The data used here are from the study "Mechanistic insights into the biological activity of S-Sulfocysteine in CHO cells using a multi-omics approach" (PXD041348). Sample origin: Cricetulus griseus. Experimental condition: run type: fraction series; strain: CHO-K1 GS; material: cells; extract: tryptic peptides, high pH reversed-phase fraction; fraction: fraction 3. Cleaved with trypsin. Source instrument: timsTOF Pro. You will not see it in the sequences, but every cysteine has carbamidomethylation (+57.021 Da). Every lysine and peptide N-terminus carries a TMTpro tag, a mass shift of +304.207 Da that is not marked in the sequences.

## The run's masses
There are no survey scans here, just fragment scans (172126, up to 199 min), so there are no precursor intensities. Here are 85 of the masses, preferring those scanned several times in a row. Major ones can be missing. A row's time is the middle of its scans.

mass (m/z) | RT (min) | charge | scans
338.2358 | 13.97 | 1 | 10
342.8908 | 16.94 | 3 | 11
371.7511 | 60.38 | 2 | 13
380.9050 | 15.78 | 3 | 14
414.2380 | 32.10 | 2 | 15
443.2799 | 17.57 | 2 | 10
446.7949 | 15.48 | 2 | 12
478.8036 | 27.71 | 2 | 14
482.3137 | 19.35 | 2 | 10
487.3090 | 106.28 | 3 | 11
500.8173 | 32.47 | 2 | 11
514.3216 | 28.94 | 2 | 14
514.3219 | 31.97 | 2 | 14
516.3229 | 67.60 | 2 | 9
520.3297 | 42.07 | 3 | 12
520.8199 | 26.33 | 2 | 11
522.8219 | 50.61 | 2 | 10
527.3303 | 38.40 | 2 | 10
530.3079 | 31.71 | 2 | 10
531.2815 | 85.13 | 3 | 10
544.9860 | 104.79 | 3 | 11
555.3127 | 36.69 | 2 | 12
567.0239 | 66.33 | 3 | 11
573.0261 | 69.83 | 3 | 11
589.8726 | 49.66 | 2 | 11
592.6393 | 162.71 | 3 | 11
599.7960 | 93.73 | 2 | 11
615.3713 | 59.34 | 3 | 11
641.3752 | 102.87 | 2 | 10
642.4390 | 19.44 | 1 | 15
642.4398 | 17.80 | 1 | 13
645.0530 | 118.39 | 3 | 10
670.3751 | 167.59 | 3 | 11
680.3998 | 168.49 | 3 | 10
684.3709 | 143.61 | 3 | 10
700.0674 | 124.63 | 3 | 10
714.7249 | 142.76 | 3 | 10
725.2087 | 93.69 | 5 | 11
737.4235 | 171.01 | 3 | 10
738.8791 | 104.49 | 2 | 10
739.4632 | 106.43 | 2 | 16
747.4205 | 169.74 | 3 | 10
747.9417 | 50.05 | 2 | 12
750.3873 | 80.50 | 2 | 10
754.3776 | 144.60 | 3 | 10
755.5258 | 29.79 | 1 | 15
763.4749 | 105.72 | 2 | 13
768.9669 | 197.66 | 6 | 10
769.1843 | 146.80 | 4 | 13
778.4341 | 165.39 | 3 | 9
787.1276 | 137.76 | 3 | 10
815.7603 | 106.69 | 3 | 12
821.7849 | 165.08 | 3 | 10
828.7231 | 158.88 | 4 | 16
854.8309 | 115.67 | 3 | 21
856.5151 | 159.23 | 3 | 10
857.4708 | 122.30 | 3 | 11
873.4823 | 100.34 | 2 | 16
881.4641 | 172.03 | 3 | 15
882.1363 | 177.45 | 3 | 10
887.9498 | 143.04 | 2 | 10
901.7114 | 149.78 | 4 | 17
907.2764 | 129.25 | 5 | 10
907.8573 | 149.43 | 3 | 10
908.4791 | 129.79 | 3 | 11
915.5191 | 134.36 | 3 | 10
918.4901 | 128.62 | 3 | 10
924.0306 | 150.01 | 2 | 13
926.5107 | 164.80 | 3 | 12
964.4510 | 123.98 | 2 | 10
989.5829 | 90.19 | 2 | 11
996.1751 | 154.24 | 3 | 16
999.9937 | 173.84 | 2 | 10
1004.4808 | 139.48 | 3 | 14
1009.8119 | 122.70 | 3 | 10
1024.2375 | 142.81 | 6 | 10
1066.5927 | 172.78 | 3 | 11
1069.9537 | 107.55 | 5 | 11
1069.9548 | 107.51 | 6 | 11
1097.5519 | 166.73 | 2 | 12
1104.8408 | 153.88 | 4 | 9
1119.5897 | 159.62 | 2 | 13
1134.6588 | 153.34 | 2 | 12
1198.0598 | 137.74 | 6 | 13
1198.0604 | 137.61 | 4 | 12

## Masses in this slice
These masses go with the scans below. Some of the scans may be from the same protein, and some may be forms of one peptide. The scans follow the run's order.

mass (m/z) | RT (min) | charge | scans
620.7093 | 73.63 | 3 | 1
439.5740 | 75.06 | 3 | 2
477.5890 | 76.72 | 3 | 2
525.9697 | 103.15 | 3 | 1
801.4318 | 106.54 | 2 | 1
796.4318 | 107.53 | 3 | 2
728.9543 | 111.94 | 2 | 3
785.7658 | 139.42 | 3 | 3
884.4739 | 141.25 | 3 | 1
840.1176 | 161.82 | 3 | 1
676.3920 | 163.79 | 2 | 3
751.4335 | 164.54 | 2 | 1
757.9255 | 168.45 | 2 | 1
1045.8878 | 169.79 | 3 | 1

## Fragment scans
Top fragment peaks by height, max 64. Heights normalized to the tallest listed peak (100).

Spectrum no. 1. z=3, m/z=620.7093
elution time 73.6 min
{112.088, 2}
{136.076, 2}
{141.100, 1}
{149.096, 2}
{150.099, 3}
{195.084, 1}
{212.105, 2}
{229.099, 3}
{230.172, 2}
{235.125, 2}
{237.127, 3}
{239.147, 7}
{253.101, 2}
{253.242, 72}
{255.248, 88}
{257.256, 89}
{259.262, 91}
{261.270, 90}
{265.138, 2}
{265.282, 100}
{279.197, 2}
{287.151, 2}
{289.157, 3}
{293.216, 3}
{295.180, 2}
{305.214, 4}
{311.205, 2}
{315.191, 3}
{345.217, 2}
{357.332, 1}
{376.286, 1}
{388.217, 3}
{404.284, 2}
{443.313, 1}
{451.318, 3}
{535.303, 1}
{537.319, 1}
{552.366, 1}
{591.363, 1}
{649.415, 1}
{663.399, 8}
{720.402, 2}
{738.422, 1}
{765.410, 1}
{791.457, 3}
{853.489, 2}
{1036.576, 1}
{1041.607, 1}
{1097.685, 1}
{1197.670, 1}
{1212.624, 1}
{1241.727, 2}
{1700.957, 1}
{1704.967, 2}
What each peak is: 305.214 (tag ion), 376.286 (a(1)), 404.284 (b(1)), 451.318 (y(1)), 663.399 (y(3)), 720.402 (y(7)-NH3(2+)), 765.410 (b(4))
Ranking:
1) VMETKPDK [50%]

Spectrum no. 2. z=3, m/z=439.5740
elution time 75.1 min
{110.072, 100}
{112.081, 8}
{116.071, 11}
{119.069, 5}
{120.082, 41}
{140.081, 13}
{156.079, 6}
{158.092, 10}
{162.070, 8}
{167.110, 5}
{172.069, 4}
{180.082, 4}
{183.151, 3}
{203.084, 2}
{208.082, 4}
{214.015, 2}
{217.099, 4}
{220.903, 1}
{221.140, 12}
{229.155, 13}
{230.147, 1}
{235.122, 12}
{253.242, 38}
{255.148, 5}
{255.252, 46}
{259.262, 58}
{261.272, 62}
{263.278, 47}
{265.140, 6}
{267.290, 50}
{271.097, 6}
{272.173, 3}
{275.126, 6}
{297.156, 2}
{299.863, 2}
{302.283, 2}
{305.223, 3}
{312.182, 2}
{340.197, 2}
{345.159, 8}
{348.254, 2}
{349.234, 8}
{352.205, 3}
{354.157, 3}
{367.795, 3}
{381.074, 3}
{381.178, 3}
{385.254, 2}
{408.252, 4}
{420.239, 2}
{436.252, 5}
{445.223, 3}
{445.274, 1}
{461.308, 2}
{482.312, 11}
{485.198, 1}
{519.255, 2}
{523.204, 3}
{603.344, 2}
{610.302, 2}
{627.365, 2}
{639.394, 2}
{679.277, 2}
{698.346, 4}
What each peak is: 110.072 (imm H), 120.082 (imm F), 158.092 (y(1)-NH3), 255.148 (y(2)-NH3), 272.173 (y(2)), 385.254 (y(3)), 408.252 (a(1)), 436.252 (b(1)), 482.312 (y(4)), 698.346 (b(3))
Ranking:
1) MFDHPIPR [95%]

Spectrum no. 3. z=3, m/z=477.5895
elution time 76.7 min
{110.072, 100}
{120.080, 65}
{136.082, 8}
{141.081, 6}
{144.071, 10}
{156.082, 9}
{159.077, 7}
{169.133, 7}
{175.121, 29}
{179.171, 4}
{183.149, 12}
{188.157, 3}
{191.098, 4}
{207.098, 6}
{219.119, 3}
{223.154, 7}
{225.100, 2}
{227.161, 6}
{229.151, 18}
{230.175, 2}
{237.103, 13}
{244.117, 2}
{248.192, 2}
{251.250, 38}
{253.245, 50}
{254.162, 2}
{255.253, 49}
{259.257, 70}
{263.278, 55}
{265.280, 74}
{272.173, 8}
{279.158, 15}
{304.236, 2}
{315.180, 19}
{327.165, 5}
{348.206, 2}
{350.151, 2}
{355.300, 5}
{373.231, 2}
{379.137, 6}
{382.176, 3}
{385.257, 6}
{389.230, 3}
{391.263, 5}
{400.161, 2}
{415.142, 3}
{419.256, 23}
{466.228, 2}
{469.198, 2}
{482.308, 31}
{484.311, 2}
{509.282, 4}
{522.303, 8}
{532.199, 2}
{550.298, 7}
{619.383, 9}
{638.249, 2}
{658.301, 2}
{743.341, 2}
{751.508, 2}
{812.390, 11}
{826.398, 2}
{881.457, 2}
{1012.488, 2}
Compared with scan 2, this peptide measures about 114.05 Da heavier. Recurring here: that scan's y(2), y(3) and y(4). Moved by the same mass: scan 2's b(1) to 550.298 (b(2) here), b(3) to 812.390 (b(4) here).
What each peak is: 110.072 (imm H), 120.080 (imm F), 175.121 (y(1)), 254.162 (y(2)-H2O), 272.173 (y(2)), 385.257 (y(3)), 391.263 (a(1)), 400.161 (int. FDH), 419.256 (b(1)), 466.228 (b(5)-H2O(2+)), 482.308 (y(4)), 522.303 (a(2)), 550.298 (b(2)), 812.390 (b(4)), 881.457 (y(7)), 1012.488 (y(8))
Ranking:
1) NMFDHPIPR [99%]

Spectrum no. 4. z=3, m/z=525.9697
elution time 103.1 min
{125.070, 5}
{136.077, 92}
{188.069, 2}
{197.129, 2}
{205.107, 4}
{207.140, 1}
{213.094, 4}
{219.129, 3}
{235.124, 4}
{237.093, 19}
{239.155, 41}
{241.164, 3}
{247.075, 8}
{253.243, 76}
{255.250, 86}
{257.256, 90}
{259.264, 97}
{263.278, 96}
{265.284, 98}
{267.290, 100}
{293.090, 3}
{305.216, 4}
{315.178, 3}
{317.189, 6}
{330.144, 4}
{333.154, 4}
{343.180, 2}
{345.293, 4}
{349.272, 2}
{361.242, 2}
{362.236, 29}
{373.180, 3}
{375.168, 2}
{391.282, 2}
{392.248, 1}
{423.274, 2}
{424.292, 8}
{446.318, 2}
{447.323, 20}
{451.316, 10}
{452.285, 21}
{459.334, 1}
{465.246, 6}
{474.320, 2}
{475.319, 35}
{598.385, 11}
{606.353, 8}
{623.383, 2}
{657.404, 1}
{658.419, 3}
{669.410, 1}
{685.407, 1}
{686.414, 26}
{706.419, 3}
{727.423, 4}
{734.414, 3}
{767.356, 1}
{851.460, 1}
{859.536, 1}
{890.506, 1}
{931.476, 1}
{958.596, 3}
What each peak is: 136.077 (imm Y), 305.216 (tag ion), 362.236 (b(1)), 375.168 (int. PNY), 447.323 (a(2)), 451.316 (y(1)), 475.319 (b(2)), 598.385 (y(2)), 658.419 (a(4)), 686.414 (b(4)), 727.423 (y(3)), 890.506 (y(4))
Ranking:
1) GIPNYEFK [99%]

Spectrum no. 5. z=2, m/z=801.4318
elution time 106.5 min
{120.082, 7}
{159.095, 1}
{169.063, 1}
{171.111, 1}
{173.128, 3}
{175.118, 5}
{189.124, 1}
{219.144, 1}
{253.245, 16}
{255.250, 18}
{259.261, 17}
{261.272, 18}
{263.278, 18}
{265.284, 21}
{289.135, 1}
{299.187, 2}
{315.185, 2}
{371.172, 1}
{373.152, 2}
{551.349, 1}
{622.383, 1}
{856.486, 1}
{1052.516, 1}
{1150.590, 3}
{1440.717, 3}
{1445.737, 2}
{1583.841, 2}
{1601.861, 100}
What each peak is: 120.082 (imm F), 175.118 (y(1)), 551.349 (b(2)), 622.383 (b(3)), 856.486 (b(5)), 1150.590 (y(11)), 1601.861 (p)
Ranking:
1) FVAFSGEGQSLR [90%]

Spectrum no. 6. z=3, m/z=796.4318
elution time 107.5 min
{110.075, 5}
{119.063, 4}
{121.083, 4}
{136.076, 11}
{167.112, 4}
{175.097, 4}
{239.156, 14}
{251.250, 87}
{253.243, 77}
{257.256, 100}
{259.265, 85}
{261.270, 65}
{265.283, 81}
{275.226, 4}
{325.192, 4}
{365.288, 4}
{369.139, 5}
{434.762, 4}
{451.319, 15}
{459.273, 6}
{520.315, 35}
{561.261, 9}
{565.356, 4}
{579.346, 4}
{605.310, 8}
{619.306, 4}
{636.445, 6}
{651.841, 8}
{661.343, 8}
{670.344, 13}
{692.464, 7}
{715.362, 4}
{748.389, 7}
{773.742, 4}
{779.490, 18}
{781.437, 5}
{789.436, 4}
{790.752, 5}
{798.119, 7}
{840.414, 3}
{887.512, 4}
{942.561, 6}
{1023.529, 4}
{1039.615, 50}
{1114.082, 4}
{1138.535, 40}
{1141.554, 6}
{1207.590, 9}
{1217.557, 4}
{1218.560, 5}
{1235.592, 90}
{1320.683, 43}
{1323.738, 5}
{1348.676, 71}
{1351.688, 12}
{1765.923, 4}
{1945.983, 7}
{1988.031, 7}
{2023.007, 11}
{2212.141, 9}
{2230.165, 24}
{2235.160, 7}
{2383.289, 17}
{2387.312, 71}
What each peak is: 136.076 (imm Y), 451.319 (y(1)), 520.315 (y(7)(2+)), 561.261 (b(7)-NH3(2+)), 692.464 (y(4)), 748.389 (b(4)), 779.490 (y(5)), 790.752 (p-NH3(3+)), 942.561 (y(6)), 1039.615 (y(7)), 1138.535 (b(7)), 1218.560 (b(8)-NH3), 1235.592 (b(8)), 1320.683 (a(9)), 1348.676 (b(9))
Ranking:
1) RDGDFENPIPYSGAIK [99%]

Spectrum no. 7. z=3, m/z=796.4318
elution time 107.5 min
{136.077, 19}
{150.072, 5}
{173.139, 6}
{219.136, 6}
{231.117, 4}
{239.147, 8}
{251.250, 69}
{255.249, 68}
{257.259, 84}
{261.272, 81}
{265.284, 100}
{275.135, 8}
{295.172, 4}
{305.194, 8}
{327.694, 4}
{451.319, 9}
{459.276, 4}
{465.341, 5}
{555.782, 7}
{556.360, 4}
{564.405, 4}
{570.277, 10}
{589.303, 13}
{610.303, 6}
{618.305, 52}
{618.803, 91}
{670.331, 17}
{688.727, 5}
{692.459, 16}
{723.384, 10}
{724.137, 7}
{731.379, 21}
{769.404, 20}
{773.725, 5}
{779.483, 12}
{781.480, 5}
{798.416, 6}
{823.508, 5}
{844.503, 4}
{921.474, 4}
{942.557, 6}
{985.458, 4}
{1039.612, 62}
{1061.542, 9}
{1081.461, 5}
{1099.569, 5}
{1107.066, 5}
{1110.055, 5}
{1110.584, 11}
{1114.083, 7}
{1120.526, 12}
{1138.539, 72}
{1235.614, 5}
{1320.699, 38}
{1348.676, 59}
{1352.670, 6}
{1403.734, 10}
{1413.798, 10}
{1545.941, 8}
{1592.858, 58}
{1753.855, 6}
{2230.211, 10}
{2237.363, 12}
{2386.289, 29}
Same precursor as scan 6 and at about the same time. Shared peaks include scan 6's b(7), b(8), b(9), y(1), y(4), y(5), y(6) and y(7).
What each peak is: 136.077 (imm Y), 451.319 (y(1)), 564.405 (y(2)), 618.305 (b(8)(2+)), 692.459 (y(4)), 723.384 (b(10)(2+)), 779.483 (y(5)), 942.557 (y(6)), 1039.612 (y(7)), 1120.526 (b(7)-H2O), 1138.539 (b(7)), 1235.614 (b(8)), 1348.676 (b(9))
Ranking:
1) RDGDFENPIPYSGAIK [99%]

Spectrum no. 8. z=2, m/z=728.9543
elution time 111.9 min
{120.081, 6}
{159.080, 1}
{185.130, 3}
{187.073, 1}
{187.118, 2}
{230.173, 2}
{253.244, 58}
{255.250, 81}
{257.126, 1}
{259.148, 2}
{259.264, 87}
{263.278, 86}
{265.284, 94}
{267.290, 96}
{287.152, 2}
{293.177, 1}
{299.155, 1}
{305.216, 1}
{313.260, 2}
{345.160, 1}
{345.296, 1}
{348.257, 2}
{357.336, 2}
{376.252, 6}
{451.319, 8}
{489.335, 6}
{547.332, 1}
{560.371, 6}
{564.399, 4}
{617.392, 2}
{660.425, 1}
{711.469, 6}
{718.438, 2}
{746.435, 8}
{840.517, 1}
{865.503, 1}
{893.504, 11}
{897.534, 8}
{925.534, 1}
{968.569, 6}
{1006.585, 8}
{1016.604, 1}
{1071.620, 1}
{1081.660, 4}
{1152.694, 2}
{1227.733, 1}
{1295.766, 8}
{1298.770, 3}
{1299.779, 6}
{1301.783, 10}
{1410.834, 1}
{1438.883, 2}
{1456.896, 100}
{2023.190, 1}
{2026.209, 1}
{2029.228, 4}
What each peak is: 120.081 (imm F), 305.216 (tag ion), 348.257 (a(1)), 376.252 (b(1)), 451.319 (y(1)), 489.335 (b(2)), 560.371 (b(3)), 564.399 (y(2)), 617.392 (b(4)), 711.469 (y(3)), 718.438 (a(5)), 746.435 (b(5)), 840.517 (y(4)), 865.503 (a(6)), 893.504 (b(6)), 897.534 (y(5)), 968.569 (y(6)), 1006.585 (b(7)), 1081.660 (y(7)), 1456.896 (p)
Ranking:
1) ALAGEFIK [90%]

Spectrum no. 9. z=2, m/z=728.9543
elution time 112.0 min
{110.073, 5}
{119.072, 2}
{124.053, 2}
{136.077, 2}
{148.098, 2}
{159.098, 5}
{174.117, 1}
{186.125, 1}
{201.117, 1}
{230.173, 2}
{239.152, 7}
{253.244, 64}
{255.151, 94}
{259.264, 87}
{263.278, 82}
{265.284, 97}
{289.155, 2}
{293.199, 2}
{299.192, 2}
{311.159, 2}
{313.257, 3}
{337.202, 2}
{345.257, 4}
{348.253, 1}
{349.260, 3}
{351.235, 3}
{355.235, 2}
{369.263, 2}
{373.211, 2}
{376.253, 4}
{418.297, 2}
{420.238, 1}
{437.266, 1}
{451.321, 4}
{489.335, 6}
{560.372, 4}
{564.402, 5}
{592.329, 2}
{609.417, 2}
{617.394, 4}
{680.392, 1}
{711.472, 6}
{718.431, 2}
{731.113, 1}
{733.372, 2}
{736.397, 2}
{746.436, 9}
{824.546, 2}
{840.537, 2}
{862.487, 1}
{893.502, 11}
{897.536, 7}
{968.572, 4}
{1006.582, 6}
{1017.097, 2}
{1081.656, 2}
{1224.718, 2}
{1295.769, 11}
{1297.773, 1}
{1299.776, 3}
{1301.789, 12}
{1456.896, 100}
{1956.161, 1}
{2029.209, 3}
The same precursor as scan 8 and at about the same time. The peaks in common include scan 8's b(6), b(7), y(1), y(2), y(3), y(5), y(6) and y(7).
What each peak is: 348.253 (a(1)), 376.253 (b(1)), 451.321 (y(1)), 489.335 (b(2)), 560.372 (b(3)), 564.402 (y(2)), 617.394 (b(4)), 711.472 (y(3)), 746.436 (b(5)), 893.502 (b(6)), 897.536 (y(5)), 968.572 (y(6)), 1006.582 (b(7)), 1081.656 (y(7)), 1456.896 (p)
Ranking:
1) ALAGEFIK [90%]

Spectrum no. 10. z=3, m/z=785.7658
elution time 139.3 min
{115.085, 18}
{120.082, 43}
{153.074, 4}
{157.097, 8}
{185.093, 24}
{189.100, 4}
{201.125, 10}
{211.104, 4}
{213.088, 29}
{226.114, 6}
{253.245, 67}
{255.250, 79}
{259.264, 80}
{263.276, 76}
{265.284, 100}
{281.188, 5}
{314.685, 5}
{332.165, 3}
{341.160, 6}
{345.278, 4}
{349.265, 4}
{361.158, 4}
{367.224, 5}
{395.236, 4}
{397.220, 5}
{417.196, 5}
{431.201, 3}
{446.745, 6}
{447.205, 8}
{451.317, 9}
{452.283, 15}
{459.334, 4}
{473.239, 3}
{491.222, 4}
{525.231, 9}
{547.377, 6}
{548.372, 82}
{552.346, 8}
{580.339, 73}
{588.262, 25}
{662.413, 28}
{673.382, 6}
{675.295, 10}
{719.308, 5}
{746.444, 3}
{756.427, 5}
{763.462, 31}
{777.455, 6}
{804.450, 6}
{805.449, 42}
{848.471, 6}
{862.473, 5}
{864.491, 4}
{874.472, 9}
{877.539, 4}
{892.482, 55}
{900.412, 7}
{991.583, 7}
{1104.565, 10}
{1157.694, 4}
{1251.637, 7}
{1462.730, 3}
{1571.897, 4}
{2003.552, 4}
What each peak is: 120.082 (imm F), 451.317 (y(1)), 452.283 (b(1)), 473.239 (int. PDFL), 525.231 (int. PQSPD), 548.372 (y(2)), 552.346 (a(2)), 580.339 (b(2)), 588.262 (int. PDFLD), 662.413 (y(3)), 746.444 (y(4)-NH3), 763.462 (y(4)), 777.455 (a(4)), 805.449 (b(4)), 864.491 (a(5)), 874.472 (b(5)-H2O), 892.482 (b(5)), 991.583 (y(6)), 1104.565 (b(7)), 1251.637 (b(8)), 1462.730 (b(10)-NH3)
Ranking:
1) FQPQSPDFLDITNPK [99%]

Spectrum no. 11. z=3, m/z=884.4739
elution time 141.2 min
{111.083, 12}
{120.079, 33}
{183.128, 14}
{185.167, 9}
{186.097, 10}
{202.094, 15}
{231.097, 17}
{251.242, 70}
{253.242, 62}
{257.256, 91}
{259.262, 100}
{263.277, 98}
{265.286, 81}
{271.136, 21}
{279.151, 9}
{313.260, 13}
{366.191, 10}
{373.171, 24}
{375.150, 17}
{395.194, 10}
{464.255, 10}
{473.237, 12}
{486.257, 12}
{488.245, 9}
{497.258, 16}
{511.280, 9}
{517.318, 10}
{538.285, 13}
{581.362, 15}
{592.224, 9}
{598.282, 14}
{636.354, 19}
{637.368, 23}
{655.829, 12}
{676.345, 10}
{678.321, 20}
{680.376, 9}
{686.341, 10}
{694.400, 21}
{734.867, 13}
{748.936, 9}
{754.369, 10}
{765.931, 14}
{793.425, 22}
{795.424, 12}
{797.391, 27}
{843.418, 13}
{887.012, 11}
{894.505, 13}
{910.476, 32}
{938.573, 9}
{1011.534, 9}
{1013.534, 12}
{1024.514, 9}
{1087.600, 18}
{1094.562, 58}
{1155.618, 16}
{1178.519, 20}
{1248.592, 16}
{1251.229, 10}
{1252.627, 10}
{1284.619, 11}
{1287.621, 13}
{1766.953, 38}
What each peak is: 120.079 (imm F), 486.257 (y(5)(2+)), 637.368 (b(3)), 694.400 (y(3)), 797.391 (b(4)), 910.476 (b(5)), 1011.534 (b(6)), 1094.562 (b(7)-H2O), 1155.618 (y(7)), 1284.619 (b(9))
Ranking:
1) NFACLTTGDVIAINYNEK [90%]

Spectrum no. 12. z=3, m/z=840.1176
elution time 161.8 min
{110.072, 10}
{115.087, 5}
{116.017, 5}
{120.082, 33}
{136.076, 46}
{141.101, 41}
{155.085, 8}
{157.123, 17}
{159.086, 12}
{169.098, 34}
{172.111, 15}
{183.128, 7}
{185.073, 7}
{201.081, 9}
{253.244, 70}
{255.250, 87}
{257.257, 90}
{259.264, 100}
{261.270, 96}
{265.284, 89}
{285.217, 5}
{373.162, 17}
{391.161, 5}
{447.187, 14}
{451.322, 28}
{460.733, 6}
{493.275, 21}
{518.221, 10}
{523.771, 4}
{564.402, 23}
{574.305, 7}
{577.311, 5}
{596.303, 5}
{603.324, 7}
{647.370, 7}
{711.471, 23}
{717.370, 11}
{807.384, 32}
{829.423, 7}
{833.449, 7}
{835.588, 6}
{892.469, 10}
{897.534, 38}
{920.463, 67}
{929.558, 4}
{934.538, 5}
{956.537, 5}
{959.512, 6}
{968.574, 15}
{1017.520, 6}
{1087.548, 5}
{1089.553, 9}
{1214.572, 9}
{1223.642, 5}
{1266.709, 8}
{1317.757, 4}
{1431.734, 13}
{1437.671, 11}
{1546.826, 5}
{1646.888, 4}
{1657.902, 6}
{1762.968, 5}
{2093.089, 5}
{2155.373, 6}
Against scan 8, the neutral mass is about 1061.44 Da heavier. Recurring here: that scan's y(1), y(2), y(3), y(5) and y(6). Shifted by that mass: scan 8's b(1) to 1437.671 (b(11) here).
What each peak is: 120.082 (imm F), 136.076 (imm Y), 447.187 (int. PAYD), 451.322 (y(1)), 493.275 (b(2)), 518.221 (int. PAYDA), 564.402 (y(2)), 711.471 (y(3)), 807.384 (b(5)), 892.469 (a(6)), 897.534 (y(5)), 920.463 (b(6)), 968.574 (y(6)), 1017.520 (b(7)), 1437.671 (b(11))
Ranking:
1) GMPGCLPAYDALAGEFIK [99%]

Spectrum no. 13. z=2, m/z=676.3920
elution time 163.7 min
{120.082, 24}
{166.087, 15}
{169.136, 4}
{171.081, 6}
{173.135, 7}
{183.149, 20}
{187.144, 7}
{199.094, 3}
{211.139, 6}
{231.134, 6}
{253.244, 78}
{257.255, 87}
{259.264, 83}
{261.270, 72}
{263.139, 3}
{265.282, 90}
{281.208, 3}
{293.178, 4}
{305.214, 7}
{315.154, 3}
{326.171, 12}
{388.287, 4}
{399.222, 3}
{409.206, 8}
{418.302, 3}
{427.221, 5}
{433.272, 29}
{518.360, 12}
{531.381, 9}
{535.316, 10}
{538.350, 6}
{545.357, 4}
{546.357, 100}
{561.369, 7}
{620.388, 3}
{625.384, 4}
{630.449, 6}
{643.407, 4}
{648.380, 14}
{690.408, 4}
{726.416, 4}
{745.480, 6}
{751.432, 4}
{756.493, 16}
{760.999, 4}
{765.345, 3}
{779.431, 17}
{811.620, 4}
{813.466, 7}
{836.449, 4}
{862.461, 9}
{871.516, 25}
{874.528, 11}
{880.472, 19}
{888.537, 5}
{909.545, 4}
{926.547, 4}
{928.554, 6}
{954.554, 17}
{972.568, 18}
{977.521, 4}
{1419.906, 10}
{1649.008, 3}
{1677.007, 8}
What each peak is: 120.082 (imm F), 166.087 (y(1)), 305.214 (tag ion), 326.171 (int. PLD), 427.221 (int. PLDT), 433.272 (b(2)), 518.360 (a(3)), 546.357 (b(3)), 643.407 (b(4)), 756.493 (b(5)), 871.516 (b(6)), 954.554 (b(7)-H2O), 972.568 (b(7))
Ranking:
1) GALPLDTITF [99%]

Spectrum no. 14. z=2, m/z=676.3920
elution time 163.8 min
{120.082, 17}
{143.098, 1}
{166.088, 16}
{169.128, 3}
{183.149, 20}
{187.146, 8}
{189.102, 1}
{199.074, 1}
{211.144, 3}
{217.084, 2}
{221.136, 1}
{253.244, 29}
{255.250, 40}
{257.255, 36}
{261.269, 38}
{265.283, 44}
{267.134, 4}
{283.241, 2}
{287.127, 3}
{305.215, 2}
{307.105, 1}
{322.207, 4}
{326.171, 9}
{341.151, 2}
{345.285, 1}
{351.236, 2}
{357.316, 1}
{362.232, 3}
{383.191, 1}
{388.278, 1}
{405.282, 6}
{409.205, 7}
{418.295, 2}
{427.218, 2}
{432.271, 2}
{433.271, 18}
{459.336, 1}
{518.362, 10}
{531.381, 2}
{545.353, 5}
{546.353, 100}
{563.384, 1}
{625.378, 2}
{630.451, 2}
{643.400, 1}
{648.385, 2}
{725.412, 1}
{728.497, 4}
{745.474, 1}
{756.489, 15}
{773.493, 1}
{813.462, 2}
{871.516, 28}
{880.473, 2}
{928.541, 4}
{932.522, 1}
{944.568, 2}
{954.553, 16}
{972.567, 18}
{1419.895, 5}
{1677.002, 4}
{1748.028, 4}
Same precursor as scan 13 and at about the same time. Shared peaks include scan 13's b(2), b(3), b(4), b(5), b(6), b(7) and y(1).
What each peak is: 120.082 (imm F), 166.088 (y(1)), 183.149 (int. LP-CO), 211.144 (int. LP), 267.134 (y(2)), 305.215 (tag ion), 326.171 (int. PLD), 362.232 (b(1)), 405.282 (a(2)), 427.218 (int. PLDT), 433.271 (b(2)), 518.362 (a(3)), 546.353 (b(3)), 643.400 (b(4)), 728.497 (a(5)), 756.489 (b(5)), 871.516 (b(6)), 944.568 (a(7)), 954.553 (b(7)-H2O), 972.567 (b(7))
Ranking:
1) GALPLDTITF [99%]

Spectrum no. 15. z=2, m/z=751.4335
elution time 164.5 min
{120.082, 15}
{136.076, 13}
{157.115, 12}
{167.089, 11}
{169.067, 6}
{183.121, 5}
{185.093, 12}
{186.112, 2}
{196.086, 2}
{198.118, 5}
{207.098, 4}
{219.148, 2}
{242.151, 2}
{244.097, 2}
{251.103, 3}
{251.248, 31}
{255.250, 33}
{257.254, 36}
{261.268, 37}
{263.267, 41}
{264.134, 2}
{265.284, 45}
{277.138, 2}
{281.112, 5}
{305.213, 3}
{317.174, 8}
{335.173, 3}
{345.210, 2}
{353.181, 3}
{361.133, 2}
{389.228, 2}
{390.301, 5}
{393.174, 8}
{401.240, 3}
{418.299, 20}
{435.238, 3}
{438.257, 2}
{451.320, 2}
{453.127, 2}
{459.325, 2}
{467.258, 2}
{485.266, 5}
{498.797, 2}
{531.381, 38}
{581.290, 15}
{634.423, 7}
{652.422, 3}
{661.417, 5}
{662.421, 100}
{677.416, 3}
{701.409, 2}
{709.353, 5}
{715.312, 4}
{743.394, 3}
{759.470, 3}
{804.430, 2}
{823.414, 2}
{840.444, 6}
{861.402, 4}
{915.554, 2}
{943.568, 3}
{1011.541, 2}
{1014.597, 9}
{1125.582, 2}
What each peak is: 242.151 (y(2)-H2O), 305.213 (tag ion), 353.181 (int. PPSA), 390.301 (a(1)), 418.299 (b(1)), 531.381 (b(2)), 581.290 (int. PPSALD), 634.423 (a(3)), 662.421 (b(3)), 743.394 (y(7)), 759.470 (b(4)), 823.414 (y(8)-NH3), 840.444 (y(8)), 943.568 (b(6)), 1014.597 (b(7))
Ranking:
1) IIMPPSALDQL [99%]

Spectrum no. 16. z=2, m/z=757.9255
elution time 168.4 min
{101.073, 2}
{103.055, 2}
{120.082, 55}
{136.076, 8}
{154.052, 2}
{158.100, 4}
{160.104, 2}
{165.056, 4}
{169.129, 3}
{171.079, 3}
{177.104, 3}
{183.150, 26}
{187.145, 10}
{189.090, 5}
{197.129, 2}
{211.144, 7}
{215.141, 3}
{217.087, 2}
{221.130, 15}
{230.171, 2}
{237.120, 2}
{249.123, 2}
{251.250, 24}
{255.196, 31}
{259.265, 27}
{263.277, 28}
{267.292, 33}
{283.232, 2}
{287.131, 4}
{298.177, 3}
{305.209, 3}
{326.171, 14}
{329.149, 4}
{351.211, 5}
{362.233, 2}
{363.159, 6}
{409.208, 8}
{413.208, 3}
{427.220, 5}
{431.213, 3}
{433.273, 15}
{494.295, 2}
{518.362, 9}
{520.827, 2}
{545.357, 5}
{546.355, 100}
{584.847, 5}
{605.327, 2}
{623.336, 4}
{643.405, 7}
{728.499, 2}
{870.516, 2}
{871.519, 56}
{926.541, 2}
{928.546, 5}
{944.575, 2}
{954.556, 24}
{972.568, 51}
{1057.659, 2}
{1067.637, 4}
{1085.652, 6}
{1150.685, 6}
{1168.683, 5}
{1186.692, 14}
Against scan 13, this peptide measures about 163.07 Da heavier. Shared peaks include that scan's b(2), b(3), b(4), b(6) and b(7). Shifted by that mass: scan 13's y(1) to 329.149 (y(2) here).
What each peak is: 120.082 (imm F), 136.076 (imm Y), 183.150 (int. LP-CO), 211.144 (int. LP), 221.130 (int. TF-CO), 249.123 (int. TF), 326.171 (int. PLD), 329.149 (y(2)), 362.233 (b(1)), 427.220 (int. PLDT), 431.213 (int. DTIT), 433.273 (b(2)), 518.362 (a(3)), 546.355 (b(3)), 643.405 (b(4)), 871.519 (b(6)), 944.575 (a(7)), 954.556 (b(7)-H2O), 972.568 (b(7)), 1057.659 (a(8)), 1067.637 (b(8)-H2O), 1085.652 (b(8)), 1168.683 (b(9)-H2O), 1186.692 (b(9))
Ranking:
1) GALPLDTITFY [99%]

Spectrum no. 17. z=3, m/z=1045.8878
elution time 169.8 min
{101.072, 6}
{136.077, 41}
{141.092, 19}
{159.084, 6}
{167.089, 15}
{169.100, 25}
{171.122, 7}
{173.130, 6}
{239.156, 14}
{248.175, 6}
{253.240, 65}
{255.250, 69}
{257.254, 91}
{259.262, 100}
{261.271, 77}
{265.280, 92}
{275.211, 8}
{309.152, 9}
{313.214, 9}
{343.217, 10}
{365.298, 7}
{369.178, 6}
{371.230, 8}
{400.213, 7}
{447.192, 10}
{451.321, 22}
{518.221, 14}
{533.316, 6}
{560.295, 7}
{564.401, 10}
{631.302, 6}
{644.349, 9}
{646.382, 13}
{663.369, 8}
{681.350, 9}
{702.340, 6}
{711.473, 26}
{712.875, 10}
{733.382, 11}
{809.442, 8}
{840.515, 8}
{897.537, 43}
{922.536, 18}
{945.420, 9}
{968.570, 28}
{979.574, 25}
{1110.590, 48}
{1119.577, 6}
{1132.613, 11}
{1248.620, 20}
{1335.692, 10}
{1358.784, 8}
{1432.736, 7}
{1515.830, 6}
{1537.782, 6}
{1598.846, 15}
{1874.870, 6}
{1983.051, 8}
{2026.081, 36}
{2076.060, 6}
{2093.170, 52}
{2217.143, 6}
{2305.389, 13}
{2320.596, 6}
Compared with scan 12, this peptide measures about 617.31 Da heavier. The peaks in common include that scan's y(1), y(2), y(3), y(5) and y(6). Moved by the same mass: that scan's b(2) to 1110.590 (b(8) here), b(6) to 1537.782 (b(12) here).
What each peak is: 101.072 (imm Q), 136.077 (imm Y), 451.321 (y(1)), 518.221 (int. PAYDA), 564.401 (y(2)), 646.382 (b(4)), 711.473 (y(3)), 809.442 (b(5)), 840.515 (y(4)), 897.537 (y(5)), 922.536 (b(6)), 968.570 (y(6)), 1110.590 (b(8)), 1537.782 (b(12)), 1598.846 (y(12)), 2026.081 (y(16))
Ranking:
1) GQGVYLGMPGCLPAYDALAGEFIK [90%]

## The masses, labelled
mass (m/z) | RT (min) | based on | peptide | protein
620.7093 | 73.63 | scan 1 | VMETKPDK (only a guess) | Ufd1, if the peptide is right
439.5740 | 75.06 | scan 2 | MFDHPIPR | Ufd1
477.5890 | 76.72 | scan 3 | NMFDHPIPR | Ufd1
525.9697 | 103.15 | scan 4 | GIPNYEFK | Ufd1
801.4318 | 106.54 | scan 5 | FVAFSGEGQSLR | Ufd1
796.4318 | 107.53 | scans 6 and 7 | RDGDFENPIPYSGAIK | Erp29
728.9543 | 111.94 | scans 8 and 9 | ALAGEFIK | Erp29
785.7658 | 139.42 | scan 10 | FQPQSPDFLDITNPK | Ufd1
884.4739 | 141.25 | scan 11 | NFACLTTGDVIAINYNEK | Ufd1
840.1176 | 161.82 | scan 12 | GMPGCLPAYDALAGEFIK | Erp29
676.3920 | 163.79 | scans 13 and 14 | GALPLDTITF | Erp29
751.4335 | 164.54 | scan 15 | IIMPPSALDQL | Ufd1
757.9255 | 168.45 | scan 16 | GALPLDTITFY | Erp29
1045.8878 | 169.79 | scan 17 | GQGVYLGMPGCLPAYDALAGEFIK | Erp29

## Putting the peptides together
- Scans 2, 3, 4, 5, 10, 11 and 15: 7 peptides of Ubiquitin recognition factor in ER-associated degradation protein 1 (Ufd1, A0A8C2M8J3). These scans cover residues 7-15, 48-58, 127-141, 150-167, 259-266 and 292-303 of its 309 residues. Scan 1 may belong here too.
- Scans 6, 7, 8, 9, 12, 13, 14, 16 and 17: 6 peptides of Endoplasmic reticulum resident protein 29 (Erp29, G3H284). These scans cover residues 37-47, 122-137 and 147-170 of its 260 residues.